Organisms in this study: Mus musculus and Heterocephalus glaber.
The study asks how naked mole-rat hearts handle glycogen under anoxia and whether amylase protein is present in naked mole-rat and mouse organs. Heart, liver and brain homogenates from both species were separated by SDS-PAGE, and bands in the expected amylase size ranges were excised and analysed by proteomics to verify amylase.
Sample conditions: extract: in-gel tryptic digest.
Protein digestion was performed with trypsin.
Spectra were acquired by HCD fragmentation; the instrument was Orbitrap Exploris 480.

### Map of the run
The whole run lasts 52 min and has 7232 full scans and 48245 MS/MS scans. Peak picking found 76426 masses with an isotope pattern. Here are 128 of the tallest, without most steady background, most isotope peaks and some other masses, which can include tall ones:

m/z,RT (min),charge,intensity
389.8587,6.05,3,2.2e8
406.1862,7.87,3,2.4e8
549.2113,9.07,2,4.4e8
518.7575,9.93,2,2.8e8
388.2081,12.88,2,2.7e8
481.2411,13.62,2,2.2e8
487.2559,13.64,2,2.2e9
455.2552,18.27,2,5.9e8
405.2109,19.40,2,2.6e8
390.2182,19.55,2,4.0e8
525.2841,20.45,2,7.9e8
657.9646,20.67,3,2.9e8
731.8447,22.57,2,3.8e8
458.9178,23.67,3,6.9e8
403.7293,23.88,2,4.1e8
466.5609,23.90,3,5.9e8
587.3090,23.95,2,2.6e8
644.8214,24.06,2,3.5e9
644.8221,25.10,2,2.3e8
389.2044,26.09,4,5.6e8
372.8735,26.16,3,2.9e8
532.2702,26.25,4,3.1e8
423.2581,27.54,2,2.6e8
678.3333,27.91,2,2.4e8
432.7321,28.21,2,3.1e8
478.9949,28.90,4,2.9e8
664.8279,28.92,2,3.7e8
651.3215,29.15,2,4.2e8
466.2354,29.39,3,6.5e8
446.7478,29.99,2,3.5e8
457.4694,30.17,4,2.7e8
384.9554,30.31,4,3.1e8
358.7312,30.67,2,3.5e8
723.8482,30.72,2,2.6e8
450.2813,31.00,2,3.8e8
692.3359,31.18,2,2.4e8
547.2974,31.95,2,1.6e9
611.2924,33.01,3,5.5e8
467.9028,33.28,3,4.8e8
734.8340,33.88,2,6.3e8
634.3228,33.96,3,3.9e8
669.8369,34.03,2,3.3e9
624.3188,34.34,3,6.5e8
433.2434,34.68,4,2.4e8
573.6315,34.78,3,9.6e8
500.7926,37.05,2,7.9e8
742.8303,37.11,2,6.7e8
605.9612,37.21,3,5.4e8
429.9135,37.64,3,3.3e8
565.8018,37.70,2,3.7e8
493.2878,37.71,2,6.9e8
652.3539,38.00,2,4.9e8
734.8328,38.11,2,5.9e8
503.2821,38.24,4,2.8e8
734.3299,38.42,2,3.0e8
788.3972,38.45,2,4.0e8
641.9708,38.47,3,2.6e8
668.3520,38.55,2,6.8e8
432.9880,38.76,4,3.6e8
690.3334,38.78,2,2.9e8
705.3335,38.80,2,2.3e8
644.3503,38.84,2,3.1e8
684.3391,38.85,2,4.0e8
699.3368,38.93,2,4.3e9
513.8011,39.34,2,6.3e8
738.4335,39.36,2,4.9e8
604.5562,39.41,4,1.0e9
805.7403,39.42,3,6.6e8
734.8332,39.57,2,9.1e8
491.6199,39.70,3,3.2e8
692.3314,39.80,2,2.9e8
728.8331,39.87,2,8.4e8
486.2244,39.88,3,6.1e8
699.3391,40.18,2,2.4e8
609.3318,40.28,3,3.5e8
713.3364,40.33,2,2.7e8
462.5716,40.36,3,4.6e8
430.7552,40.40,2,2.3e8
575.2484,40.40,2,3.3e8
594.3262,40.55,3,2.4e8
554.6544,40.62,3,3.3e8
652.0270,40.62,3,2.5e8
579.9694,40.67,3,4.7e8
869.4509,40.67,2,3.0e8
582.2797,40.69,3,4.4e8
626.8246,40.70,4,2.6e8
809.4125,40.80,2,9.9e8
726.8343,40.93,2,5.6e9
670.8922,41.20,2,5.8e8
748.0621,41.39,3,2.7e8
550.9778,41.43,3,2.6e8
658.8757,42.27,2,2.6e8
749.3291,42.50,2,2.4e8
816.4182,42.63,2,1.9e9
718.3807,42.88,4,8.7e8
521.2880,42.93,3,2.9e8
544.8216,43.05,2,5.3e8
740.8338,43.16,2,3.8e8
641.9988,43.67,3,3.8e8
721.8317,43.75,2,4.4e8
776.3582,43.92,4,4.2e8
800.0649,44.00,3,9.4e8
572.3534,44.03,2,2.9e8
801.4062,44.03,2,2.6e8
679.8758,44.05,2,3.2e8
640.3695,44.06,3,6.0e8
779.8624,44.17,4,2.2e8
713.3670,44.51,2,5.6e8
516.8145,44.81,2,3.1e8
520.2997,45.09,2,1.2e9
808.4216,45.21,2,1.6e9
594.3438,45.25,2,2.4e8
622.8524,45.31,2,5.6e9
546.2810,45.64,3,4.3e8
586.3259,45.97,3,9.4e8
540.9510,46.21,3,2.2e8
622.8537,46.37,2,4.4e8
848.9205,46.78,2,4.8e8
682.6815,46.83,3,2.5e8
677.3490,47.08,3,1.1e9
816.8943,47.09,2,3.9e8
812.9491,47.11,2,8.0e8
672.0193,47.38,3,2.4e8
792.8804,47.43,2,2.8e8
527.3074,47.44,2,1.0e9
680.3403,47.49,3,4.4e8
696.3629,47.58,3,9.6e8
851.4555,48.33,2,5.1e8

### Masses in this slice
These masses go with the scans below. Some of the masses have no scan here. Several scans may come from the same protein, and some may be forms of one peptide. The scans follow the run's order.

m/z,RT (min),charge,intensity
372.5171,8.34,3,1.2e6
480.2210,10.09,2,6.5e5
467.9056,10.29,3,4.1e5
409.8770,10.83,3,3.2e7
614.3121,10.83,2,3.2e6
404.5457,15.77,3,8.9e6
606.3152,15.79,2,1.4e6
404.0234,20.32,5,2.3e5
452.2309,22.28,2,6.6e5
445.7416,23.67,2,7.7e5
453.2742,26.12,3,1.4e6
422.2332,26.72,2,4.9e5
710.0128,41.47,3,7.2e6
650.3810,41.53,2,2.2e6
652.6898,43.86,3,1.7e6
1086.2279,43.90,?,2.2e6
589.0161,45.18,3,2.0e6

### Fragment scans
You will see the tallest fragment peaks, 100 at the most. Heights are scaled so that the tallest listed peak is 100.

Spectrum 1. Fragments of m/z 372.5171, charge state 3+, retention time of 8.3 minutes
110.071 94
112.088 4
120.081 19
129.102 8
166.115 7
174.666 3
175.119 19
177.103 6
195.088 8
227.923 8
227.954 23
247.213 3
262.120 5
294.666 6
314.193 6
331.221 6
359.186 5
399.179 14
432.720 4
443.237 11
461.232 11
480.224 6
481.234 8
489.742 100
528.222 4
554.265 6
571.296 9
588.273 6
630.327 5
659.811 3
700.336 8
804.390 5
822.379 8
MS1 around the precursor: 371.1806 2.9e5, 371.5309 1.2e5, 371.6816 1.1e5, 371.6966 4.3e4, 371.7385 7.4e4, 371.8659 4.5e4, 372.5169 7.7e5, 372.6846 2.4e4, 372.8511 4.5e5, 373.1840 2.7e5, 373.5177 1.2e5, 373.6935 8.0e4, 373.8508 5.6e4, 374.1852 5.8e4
Proposed sequence: HGGFEQERR, probability 0.99
Assignments:
m/z 110.071: imm H
m/z 112.088: imm R-NH3
m/z 120.081: imm F
m/z 166.115: y2++
m/z 175.119: y1
m/z 195.088: b2
m/z 262.120: internal GGF
m/z 294.666: y4++
m/z 314.193: y2-NH3
m/z 331.221: y2
m/z 359.186: y5++
m/z 399.179: b4
m/z 432.720: y6++
m/z 443.237: y3-NH3
m/z 461.232: y7++
m/z 481.234: y8-NH3++
m/z 489.742: y8++
m/z 528.222: b5
m/z 571.296: y4-NH3
m/z 700.336: y5-NH3

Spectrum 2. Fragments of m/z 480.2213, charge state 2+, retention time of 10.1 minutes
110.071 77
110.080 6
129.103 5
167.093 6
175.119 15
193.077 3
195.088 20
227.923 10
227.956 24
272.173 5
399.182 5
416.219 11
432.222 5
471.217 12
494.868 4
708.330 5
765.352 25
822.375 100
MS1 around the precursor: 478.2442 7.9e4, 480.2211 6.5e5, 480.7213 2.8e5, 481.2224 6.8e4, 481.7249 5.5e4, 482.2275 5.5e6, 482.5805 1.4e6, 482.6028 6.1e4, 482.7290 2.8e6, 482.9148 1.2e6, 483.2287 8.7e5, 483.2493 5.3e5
Compared with scan 1, the neutral mass is about 156.10 Da lighter. Recurring here: scan 1's b2, b4 and y1.
Proposed sequence: HGGFEQER, probability 0.99
Assignments:
m/z 110.071: imm H
m/z 167.093: a2
m/z 175.119: y1
m/z 195.088: b2
m/z 399.182: b4
m/z 432.222: y3
m/z 471.217: prec-H2O++
m/z 708.330: y5
m/z 765.352: y6
m/z 822.375: y7

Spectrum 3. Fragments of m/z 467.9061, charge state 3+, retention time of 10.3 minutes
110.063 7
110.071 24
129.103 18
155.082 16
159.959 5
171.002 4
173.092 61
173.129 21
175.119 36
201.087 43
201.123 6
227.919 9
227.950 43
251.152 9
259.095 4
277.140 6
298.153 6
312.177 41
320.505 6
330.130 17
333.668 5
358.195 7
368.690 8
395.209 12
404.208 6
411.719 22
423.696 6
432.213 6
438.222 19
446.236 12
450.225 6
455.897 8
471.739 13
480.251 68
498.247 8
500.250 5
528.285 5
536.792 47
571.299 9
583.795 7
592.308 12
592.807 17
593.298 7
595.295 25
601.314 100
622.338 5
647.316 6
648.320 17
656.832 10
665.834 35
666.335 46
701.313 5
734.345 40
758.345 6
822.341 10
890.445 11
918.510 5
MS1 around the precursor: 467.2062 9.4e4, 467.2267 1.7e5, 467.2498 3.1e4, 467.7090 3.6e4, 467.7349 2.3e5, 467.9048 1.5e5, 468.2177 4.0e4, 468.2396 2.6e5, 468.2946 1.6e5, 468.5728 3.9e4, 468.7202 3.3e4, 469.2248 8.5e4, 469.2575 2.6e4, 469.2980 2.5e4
Proposed sequence: AEELHRAPGEHR, probability 0.99
Assignments:
m/z 110.071: imm H
m/z 155.082: internal PG
m/z 173.092: a2
m/z 175.119: y1
m/z 201.087: b2
m/z 251.152: internal LH
m/z 259.095: internal EE
m/z 298.153: y5++
m/z 312.177: y2
m/z 330.130: b3
m/z 333.668: y6++
m/z 358.195: y9+++
m/z 368.690: b6++
m/z 395.209: b7-H2O++
m/z 404.208: b7++
m/z 411.719: y7++
m/z 471.739: y8-NH3++
m/z 480.251: y8++
m/z 498.247: y4
m/z 528.285: y9-NH3++
m/z 536.792: y9++
m/z 592.308: y10-H2O++
m/z 592.807: y10-NH3++
m/z 595.295: y5
m/z 601.314: y10++
m/z 648.320: y6-H2O
m/z 656.832: y11-H2O++
m/z 665.834: y11++
m/z 666.335: y6

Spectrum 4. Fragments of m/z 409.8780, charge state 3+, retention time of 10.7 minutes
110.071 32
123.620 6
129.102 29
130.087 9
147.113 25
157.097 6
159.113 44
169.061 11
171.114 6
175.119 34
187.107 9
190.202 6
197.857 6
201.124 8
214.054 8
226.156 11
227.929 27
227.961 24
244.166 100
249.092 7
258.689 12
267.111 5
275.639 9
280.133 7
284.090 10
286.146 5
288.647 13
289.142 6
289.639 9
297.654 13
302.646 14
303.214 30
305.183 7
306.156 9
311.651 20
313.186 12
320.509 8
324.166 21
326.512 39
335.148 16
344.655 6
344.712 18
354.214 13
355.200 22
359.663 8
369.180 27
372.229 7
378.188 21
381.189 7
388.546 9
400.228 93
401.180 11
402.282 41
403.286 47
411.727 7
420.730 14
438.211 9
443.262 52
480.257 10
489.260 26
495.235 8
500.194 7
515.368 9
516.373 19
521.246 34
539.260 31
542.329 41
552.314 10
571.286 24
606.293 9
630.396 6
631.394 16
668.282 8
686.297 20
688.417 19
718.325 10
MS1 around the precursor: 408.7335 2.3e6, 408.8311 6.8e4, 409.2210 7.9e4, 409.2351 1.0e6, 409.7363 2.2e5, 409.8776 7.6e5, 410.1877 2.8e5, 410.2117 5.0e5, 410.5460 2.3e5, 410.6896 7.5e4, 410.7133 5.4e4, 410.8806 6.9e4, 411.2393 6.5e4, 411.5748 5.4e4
Proposed sequence: SVHGGTM[+15.9949]VAQPK, probability 0.99
Assignments:
m/z 110.071: imm H
m/z 129.102: y1-H2O
m/z 130.087: y1-NH3
m/z 147.113: y1
m/z 159.113: a2
m/z 187.107: b2
m/z 226.156: y2-H2O
m/z 244.166: y2
m/z 306.156: b3-H2O
m/z 324.166: b3
m/z 354.214: y3-H2O
m/z 355.200: y3-NH3
m/z 372.229: y3
m/z 381.189: b4
m/z 388.546: prec-CH4SO+++
m/z 438.211: b5
m/z 443.262: y4
m/z 521.246: b6-H2O
m/z 539.260: b6
m/z 542.329: y5
m/z 668.282: b7-H2O
m/z 686.297: b7

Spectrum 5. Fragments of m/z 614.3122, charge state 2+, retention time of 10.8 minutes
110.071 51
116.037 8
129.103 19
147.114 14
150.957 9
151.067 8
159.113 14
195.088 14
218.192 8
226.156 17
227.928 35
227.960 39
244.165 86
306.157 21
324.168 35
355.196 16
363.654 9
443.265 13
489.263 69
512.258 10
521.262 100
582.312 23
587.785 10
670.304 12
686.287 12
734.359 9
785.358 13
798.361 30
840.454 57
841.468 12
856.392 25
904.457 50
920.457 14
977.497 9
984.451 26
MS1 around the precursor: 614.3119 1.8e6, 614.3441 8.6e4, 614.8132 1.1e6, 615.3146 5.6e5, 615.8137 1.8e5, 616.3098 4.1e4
Same neutral mass as scan 4, at another charge and at about the same time. The peaks in common include that scan's b3, b7, y1, y2 and y4.
Proposed sequence: SVHGGTM[+15.9949]VAQPK, probability 0.99
Assignments:
m/z 110.071: imm H
m/z 129.103: y1-H2O
m/z 147.114: y1
m/z 159.113: a2
m/z 195.088: internal HG
m/z 226.156: y2-H2O
m/z 244.165: y2
m/z 306.157: b3-H2O
m/z 324.168: b3
m/z 355.196: y3-NH3
m/z 443.265: y4
m/z 489.263: y10-CH4SO++
m/z 512.258: y10-H2O++
m/z 521.262: y10++
m/z 582.312: prec-CH4SO++
m/z 686.287: b7
m/z 785.358: b8
m/z 840.454: y9-CH4SO
m/z 856.392: b9
m/z 904.457: y9
m/z 920.457: b10-CH4SO
m/z 984.451: b10

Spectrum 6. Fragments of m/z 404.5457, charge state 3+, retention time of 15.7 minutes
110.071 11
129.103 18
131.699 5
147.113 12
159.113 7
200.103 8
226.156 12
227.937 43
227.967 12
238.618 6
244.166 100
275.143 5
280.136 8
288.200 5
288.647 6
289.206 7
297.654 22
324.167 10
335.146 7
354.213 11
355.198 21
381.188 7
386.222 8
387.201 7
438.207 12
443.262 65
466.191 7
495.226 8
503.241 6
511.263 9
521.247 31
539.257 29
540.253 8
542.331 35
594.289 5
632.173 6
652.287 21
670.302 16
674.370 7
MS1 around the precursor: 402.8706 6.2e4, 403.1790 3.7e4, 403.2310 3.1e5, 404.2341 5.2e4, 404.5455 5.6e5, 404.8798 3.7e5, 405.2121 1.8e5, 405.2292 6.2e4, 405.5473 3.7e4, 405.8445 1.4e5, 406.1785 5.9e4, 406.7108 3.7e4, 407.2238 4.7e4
Compared with scan 5, the neutral mass is about 15.99 Da lighter. The peaks in common include that scan's b3, y1, y2 and y4. Moved by the same mass: that scan's b7 to 670.302.
Proposed sequence: SVHGGTMVAQPK, probability 0.99
Assignments:
m/z 110.071: imm H
m/z 129.103: y1-H2O
m/z 147.113: y1
m/z 159.113: a2
m/z 200.103: internal AQ
m/z 226.156: y2-H2O
m/z 244.166: y2
m/z 324.167: b3
m/z 354.213: y3-H2O
m/z 355.198: y3-NH3
m/z 381.188: b4
m/z 438.207: b5
m/z 443.262: y4
m/z 511.263: a6
m/z 521.247: b6-H2O
m/z 539.257: b6
m/z 542.331: y5
m/z 652.287: b7-H2O
m/z 670.302: b7

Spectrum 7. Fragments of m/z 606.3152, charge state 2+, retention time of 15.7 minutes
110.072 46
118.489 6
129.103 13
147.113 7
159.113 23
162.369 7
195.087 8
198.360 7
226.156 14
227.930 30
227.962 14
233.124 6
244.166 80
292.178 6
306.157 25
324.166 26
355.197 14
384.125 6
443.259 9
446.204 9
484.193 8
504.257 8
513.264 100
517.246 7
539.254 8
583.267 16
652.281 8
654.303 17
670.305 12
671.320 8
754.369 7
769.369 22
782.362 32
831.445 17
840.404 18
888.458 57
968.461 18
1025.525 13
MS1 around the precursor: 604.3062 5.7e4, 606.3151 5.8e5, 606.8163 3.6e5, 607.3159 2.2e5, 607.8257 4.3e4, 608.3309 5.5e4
Same neutral mass as scan 6, at another charge and at about the same time. Shared peaks include scan 6's b3, b6, b7, y1, y2 and y4.
Proposed sequence: SVHGGTMVAQPK, probability 0.99
Assignments:
m/z 110.072: imm H
m/z 129.103: y1-H2O
m/z 147.113: y1
m/z 159.113: a2
m/z 195.087: internal HG
m/z 226.156: y2-H2O
m/z 244.166: y2
m/z 306.157: b3-H2O
m/z 324.166: b3
m/z 355.197: y3-NH3
m/z 443.259: y4
m/z 504.257: y10-H2O++
m/z 513.264: y10++
m/z 539.254: b6
m/z 652.281: b7-H2O
m/z 670.305: b7
m/z 769.369: b8
m/z 831.445: y8
m/z 840.404: b9
m/z 888.458: y9
m/z 968.461: b10
m/z 1025.525: y10

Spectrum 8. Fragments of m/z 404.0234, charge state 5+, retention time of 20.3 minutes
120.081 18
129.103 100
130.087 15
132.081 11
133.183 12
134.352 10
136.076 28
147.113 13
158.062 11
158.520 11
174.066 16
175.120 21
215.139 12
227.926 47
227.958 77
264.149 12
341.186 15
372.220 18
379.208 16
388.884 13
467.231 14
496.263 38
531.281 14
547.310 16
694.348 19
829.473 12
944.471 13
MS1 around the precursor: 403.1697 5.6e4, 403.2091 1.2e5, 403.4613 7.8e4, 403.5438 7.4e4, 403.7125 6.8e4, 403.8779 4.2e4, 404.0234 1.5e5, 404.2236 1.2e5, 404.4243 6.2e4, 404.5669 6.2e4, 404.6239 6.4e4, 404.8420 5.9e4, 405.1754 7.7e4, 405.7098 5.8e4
Proposed sequence: no peptide assigned

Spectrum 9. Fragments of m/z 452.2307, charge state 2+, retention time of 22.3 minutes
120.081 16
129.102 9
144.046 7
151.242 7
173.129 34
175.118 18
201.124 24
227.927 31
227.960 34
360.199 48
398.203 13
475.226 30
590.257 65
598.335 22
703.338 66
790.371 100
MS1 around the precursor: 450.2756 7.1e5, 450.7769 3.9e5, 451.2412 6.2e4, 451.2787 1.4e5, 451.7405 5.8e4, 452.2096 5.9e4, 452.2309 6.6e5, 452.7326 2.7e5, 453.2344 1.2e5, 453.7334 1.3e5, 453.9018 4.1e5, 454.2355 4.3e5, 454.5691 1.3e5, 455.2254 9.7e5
Proposed sequence: LSIDDQGR, probability 0.50; alternatively LSLDDQGR, probability 0.50
Assignments, taking the likeliest candidate:
m/z 173.129: a2
m/z 175.118: y1
m/z 201.124: b2
m/z 360.199: y3
m/z 475.226: y4
m/z 590.257: y5
m/z 703.338: y6
m/z 790.371: y7

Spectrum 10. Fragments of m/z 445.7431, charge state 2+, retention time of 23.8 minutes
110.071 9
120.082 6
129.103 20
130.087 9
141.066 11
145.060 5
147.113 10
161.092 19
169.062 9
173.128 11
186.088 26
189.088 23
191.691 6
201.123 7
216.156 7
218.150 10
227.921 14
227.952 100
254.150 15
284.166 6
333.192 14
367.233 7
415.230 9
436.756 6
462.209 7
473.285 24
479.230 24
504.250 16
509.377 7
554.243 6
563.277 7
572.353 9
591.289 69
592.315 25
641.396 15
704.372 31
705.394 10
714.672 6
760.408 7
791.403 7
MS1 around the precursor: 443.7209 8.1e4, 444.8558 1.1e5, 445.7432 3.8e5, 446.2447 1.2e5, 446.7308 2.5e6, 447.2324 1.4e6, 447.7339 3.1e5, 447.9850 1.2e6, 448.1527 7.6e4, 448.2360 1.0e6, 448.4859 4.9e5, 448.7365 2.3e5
Proposed sequence: ANLLNM[+15.9949]AK, probability 0.99
Assignments:
m/z 129.103: y1-H2O
m/z 130.087: y1-NH3
m/z 147.113: y1
m/z 169.062: b2-NH3
m/z 186.088: b2
m/z 201.123: y2-NH3
m/z 218.150: y2
m/z 415.230: y4-CH4SO
m/z 479.230: y4
m/z 592.315: y5
m/z 641.396: y6-CH4SO
m/z 705.394: y6

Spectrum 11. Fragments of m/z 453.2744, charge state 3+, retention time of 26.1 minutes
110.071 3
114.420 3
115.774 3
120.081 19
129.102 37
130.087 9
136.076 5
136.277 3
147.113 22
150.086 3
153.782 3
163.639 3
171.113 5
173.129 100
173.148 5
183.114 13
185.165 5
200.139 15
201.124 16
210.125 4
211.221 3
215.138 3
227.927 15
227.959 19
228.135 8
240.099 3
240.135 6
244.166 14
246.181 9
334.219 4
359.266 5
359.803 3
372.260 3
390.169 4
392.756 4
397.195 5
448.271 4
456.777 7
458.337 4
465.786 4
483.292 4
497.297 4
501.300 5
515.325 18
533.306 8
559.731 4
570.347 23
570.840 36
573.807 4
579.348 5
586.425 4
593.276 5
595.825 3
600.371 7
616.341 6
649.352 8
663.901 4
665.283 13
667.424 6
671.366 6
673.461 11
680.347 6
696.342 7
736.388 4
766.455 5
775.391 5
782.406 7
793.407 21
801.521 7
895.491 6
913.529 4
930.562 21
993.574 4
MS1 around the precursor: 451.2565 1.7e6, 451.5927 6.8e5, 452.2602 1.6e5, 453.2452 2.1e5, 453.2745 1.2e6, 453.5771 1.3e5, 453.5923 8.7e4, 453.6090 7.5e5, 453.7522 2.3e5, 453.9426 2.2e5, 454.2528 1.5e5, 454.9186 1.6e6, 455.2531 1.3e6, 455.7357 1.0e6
Proposed sequence: TVQVEQSKVLVK, probability 0.99
Assignments:
m/z 129.102: y1-H2O
m/z 130.087: y1-NH3
m/z 147.113: y1
m/z 173.129: a2
m/z 183.114: b2-H2O
m/z 200.139: internal VQ-CO
m/z 201.124: b2
m/z 228.135: internal VQ
m/z 246.181: y2
m/z 359.266: y3
m/z 392.756: y7-NH3++
m/z 456.777: y8-H2O++
m/z 458.337: y4
m/z 465.786: y8++
m/z 515.325: y9++
m/z 570.347: y10-H2O++
m/z 570.840: y10-NH3++
m/z 579.348: y10++
m/z 586.425: y5
m/z 673.461: y6
m/z 801.521: y7
m/z 913.529: y8-NH3
m/z 930.562: y8

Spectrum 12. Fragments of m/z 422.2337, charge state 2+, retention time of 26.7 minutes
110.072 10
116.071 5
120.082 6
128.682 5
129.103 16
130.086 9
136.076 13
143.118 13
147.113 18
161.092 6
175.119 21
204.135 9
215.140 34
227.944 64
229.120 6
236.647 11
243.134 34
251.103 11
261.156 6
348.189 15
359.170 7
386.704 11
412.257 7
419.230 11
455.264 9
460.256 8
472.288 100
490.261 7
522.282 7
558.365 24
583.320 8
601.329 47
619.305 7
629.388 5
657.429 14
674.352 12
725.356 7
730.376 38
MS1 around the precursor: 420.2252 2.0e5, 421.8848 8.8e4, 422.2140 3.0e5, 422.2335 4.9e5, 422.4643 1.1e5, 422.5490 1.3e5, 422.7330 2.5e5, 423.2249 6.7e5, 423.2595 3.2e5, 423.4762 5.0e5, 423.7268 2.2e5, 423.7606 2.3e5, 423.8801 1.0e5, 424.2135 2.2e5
Proposed sequence: LEEPSLR, probability 0.80
Assignments:
m/z 175.119: y1
m/z 215.140: a2
m/z 236.647: y4++
m/z 243.134: b2
m/z 455.264: y4-NH3
m/z 472.288: y4
m/z 583.320: y5-H2O
m/z 601.329: y5
m/z 730.376: y6

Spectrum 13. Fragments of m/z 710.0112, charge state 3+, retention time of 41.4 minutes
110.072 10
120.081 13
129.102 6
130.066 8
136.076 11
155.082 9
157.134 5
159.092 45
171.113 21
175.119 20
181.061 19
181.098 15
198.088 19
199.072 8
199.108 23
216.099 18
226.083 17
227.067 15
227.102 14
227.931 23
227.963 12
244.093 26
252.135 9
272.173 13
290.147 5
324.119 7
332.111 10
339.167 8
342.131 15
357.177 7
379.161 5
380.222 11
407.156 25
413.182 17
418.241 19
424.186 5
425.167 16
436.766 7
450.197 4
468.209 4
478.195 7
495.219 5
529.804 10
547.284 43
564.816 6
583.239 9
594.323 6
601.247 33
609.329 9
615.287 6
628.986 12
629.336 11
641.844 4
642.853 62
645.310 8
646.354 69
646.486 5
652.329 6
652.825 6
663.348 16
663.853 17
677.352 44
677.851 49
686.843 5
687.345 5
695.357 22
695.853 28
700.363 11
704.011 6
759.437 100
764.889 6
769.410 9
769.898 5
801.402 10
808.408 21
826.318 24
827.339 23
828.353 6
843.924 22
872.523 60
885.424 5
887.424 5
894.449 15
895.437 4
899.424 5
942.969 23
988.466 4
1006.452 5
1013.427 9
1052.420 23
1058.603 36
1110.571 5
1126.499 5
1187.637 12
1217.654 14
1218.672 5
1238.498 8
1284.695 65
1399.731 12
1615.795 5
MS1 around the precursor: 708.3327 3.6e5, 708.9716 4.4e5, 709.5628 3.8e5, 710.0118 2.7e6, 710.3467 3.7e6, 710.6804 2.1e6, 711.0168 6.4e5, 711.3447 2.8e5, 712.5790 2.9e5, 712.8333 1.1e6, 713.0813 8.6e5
Proposed sequence: QDPTASEDPEWILVEKDR, probability 0.99
Assignments:
m/z 159.092: imm W
m/z 171.113: internal PT-CO
m/z 175.119: y1
m/z 181.098: internal PT-H2O
m/z 199.108: internal PT
m/z 216.099: a2
m/z 226.083: b2-H2O
m/z 227.067: b2-NH3
m/z 227.102: internal PE
m/z 244.093: b2
m/z 290.147: y2
m/z 324.119: b3-NH3
m/z 332.111: internal SED
m/z 342.131: internal EDP
m/z 357.177: internal PTAS
m/z 380.222: y6++
m/z 413.182: internal PEW
m/z 418.241: y3
m/z 424.186: b4-H2O
m/z 425.167: b4-NH3
m/z 436.766: y7++
m/z 495.219: b5-H2O
m/z 529.804: y8++
m/z 547.284: y4
m/z 583.239: b6-NH3
m/z 594.323: y9++
m/z 601.247: internal PTASED
m/z 628.986: y16+++
m/z 642.853: y10++
m/z 646.354: y5
m/z 700.363: y11++
m/z 704.011: prec-H2O+++
m/z 759.437: y6
m/z 764.889: y12++
m/z 808.408: y13++
m/z 826.318: b8-H2O
m/z 843.924: y14++
m/z 872.523: y7
m/z 894.449: y15++
m/z 942.969: y16++
m/z 1052.420: b10-H2O
m/z 1058.603: y8
m/z 1187.637: y9
m/z 1238.498: b11-H2O
m/z 1284.695: y10
m/z 1399.731: y11
m/z 1615.795: y13

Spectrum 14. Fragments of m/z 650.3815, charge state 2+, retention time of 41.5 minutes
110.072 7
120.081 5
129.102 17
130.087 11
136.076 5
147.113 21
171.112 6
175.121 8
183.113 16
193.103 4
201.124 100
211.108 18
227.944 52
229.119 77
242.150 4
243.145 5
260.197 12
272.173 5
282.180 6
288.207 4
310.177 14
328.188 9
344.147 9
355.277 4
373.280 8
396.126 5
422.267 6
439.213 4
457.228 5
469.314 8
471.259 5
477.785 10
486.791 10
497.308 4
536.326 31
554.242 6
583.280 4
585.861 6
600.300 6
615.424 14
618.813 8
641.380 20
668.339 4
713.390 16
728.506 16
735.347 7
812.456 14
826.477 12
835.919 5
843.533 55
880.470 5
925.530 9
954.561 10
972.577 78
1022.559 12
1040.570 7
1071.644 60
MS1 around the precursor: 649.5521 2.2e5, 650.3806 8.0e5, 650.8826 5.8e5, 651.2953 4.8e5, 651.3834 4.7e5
Proposed sequence: EVVEDINKLLK, probability 0.99
Assignments:
m/z 129.102: y1-H2O
m/z 130.087: y1-NH3
m/z 147.113: y1
m/z 201.124: a2
m/z 211.108: b2-H2O
m/z 229.119: b2
m/z 243.145: internal NK
m/z 260.197: y2
m/z 310.177: b3-H2O
m/z 328.188: b3
m/z 344.147: internal VED
m/z 373.280: y3
m/z 422.267: y7++
m/z 457.228: b4
m/z 469.314: internal INKL
m/z 471.259: internal DINK
m/z 477.785: y8-H2O++
m/z 486.791: y8++
m/z 536.326: y9++
m/z 554.242: b5-H2O
m/z 585.861: y10++
m/z 615.424: y5
m/z 641.380: prec-H2O++
m/z 728.506: y6
m/z 843.533: y7
m/z 954.561: y8-H2O
m/z 972.577: y8
m/z 1022.559: b9-H2O
m/z 1040.570: b9
m/z 1071.644: y9

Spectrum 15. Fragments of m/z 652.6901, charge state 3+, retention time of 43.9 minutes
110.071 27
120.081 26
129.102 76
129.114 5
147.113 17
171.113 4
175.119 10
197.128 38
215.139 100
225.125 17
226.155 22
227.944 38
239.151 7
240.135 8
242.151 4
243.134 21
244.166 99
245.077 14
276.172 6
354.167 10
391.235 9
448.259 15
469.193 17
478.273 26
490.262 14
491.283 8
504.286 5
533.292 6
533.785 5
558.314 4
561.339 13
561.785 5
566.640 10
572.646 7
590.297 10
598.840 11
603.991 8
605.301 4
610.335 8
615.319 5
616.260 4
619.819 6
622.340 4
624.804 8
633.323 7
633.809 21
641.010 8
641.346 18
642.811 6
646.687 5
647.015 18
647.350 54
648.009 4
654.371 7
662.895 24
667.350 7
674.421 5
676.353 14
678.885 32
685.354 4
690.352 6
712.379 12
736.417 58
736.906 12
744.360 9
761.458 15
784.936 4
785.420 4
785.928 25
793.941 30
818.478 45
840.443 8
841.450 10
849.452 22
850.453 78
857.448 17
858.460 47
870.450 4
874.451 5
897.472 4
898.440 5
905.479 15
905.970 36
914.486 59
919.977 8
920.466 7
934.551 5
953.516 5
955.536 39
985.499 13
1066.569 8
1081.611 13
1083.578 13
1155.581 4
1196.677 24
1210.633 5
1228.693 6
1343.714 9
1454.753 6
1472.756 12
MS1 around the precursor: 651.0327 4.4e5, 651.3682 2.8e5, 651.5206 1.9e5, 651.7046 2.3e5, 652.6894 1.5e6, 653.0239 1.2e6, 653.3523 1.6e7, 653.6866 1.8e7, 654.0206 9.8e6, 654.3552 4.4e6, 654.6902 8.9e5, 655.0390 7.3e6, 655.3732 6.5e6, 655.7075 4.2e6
Proposed sequence: KQEVDLQQLIRDSVER, probability 0.99
Assignments:
m/z 120.081: b2-H2O++
m/z 129.114: imm R
m/z 175.119: y1
m/z 239.151: b2-H2O
m/z 240.135: b2-NH3
m/z 490.262: y4
m/z 533.292: b9-NH3++
m/z 558.314: y9++
m/z 622.340: y10++
m/z 646.687: prec-H2O+++
m/z 647.015: prec-NH3+++
m/z 678.885: y11++
m/z 744.360: y6-NH3
m/z 785.928: y13++
m/z 841.450: b7
m/z 850.453: y14++
m/z 857.448: y7-NH3
m/z 905.479: y15-H2O++
m/z 905.970: y15-NH3++
m/z 914.486: y15++
m/z 1454.753: y12-NH3
Probable co-eluting peptide: ELEDFKLQHGSILGFPK/3 at m/z 653.35, with y1 147.113, b2 243.134, y2 244.166, y3 391.235, y4 448.259, y5 561.339, y6 674.421, y7 761.458, y8 818.478, y9 955.536, y11 1196.677

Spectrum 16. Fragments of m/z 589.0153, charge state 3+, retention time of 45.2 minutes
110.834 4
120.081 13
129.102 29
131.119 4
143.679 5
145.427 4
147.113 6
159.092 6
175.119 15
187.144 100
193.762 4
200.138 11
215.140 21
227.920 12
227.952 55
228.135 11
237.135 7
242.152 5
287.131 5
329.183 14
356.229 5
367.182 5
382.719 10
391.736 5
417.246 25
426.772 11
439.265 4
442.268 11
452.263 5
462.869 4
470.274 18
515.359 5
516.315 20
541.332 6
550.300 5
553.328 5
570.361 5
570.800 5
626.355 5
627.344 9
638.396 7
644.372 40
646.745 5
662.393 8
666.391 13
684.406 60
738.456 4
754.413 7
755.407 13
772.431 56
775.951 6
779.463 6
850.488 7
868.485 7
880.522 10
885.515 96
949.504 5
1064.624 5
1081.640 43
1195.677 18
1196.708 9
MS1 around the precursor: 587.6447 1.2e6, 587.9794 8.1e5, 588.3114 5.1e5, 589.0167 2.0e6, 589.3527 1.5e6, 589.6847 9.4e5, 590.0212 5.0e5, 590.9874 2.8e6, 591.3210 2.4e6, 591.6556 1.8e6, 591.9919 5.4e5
Proposed sequence: TINLKNPVLQQVLER, probability 0.99
Assignments:
m/z 175.119: y1
m/z 187.144: a2
m/z 200.138: internal IN-CO
m/z 215.140: b2
m/z 228.135: internal IN
m/z 242.152: internal LQ
m/z 287.131: y2-NH3
m/z 329.183: b3
m/z 356.229: internal NLK
m/z 382.719: b7-NH3++
m/z 417.246: y3
m/z 439.265: internal KNPV
m/z 442.268: b4
m/z 470.274: internal NLKN
m/z 516.315: y4
m/z 553.328: b5-NH3
m/z 570.361: b5
m/z 626.355: y5-H2O
m/z 627.344: y5-NH3
m/z 644.372: y5
m/z 662.393: y11++
m/z 666.391: b6-H2O
m/z 684.406: b6
m/z 754.413: y6-H2O
m/z 755.407: y6-NH3
m/z 772.431: y6
m/z 775.951: y13++
m/z 868.485: y7-NH3
m/z 880.522: b8
m/z 885.515: y7
m/z 1064.624: y9-NH3
m/z 1081.640: y9
m/z 1195.677: y10

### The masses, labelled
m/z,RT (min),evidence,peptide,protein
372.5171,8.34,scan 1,HGGFEQERR,Dfna5
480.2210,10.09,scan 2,HGGFEQER,Dfna5
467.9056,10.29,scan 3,AEELHRAPGEHR,Rcn2
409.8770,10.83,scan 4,SVHGGTM[+15.9949]VAQPK,Sept7
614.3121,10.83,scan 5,SVHGGTM[+15.9949]VAQPK,Sept7
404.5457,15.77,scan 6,SVHGGTMVAQPK,Sept7
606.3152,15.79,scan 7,SVHGGTMVAQPK,Sept7
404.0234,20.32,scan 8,not assigned,-
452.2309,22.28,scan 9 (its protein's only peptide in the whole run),LSIDDQGR (I or L uncertain),Ttc4 (rests on one peptide)
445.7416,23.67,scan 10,ANLLNM[+15.9949]AK,Rufy2
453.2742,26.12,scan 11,TVQVEQSKVLVK,Sept7
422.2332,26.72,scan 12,LEEPSLR (uncertain),-
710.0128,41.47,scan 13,QDPTASEDPEWILVEKDR,Rcn2
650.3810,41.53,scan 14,EVVEDINKLLK,Bag5
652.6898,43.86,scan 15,KQEVDLQQLIRDSVER,Dfna5
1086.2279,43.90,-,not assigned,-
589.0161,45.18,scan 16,TINLKNPVLQQVLER,Dfna5

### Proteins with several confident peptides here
- Scans 1, 2, 15 and 16: 4 peptides of Non-syndromic hearing impairment protein 5 isoform X1 (Dfna5, A0AAX6SJU2, Heterocephalus glaber). These scans cover residues 128-158 and 249-257 of its 506 residues.
- Scans 3 and 13: 2 peptides of Reticulocalbin-2 (Rcn2, A0AAX6QFB4, Heterocephalus glaber). These scans cover residues 27-38 and 219-236 of its 319 residues.
- Scans 4, 5, 6, 7 and 11: 2 peptides of Septin (Sept7, A0AAX6NZM4, Heterocephalus glaber). These scans cover residues 14-25 and 90-101 of its 437 residues.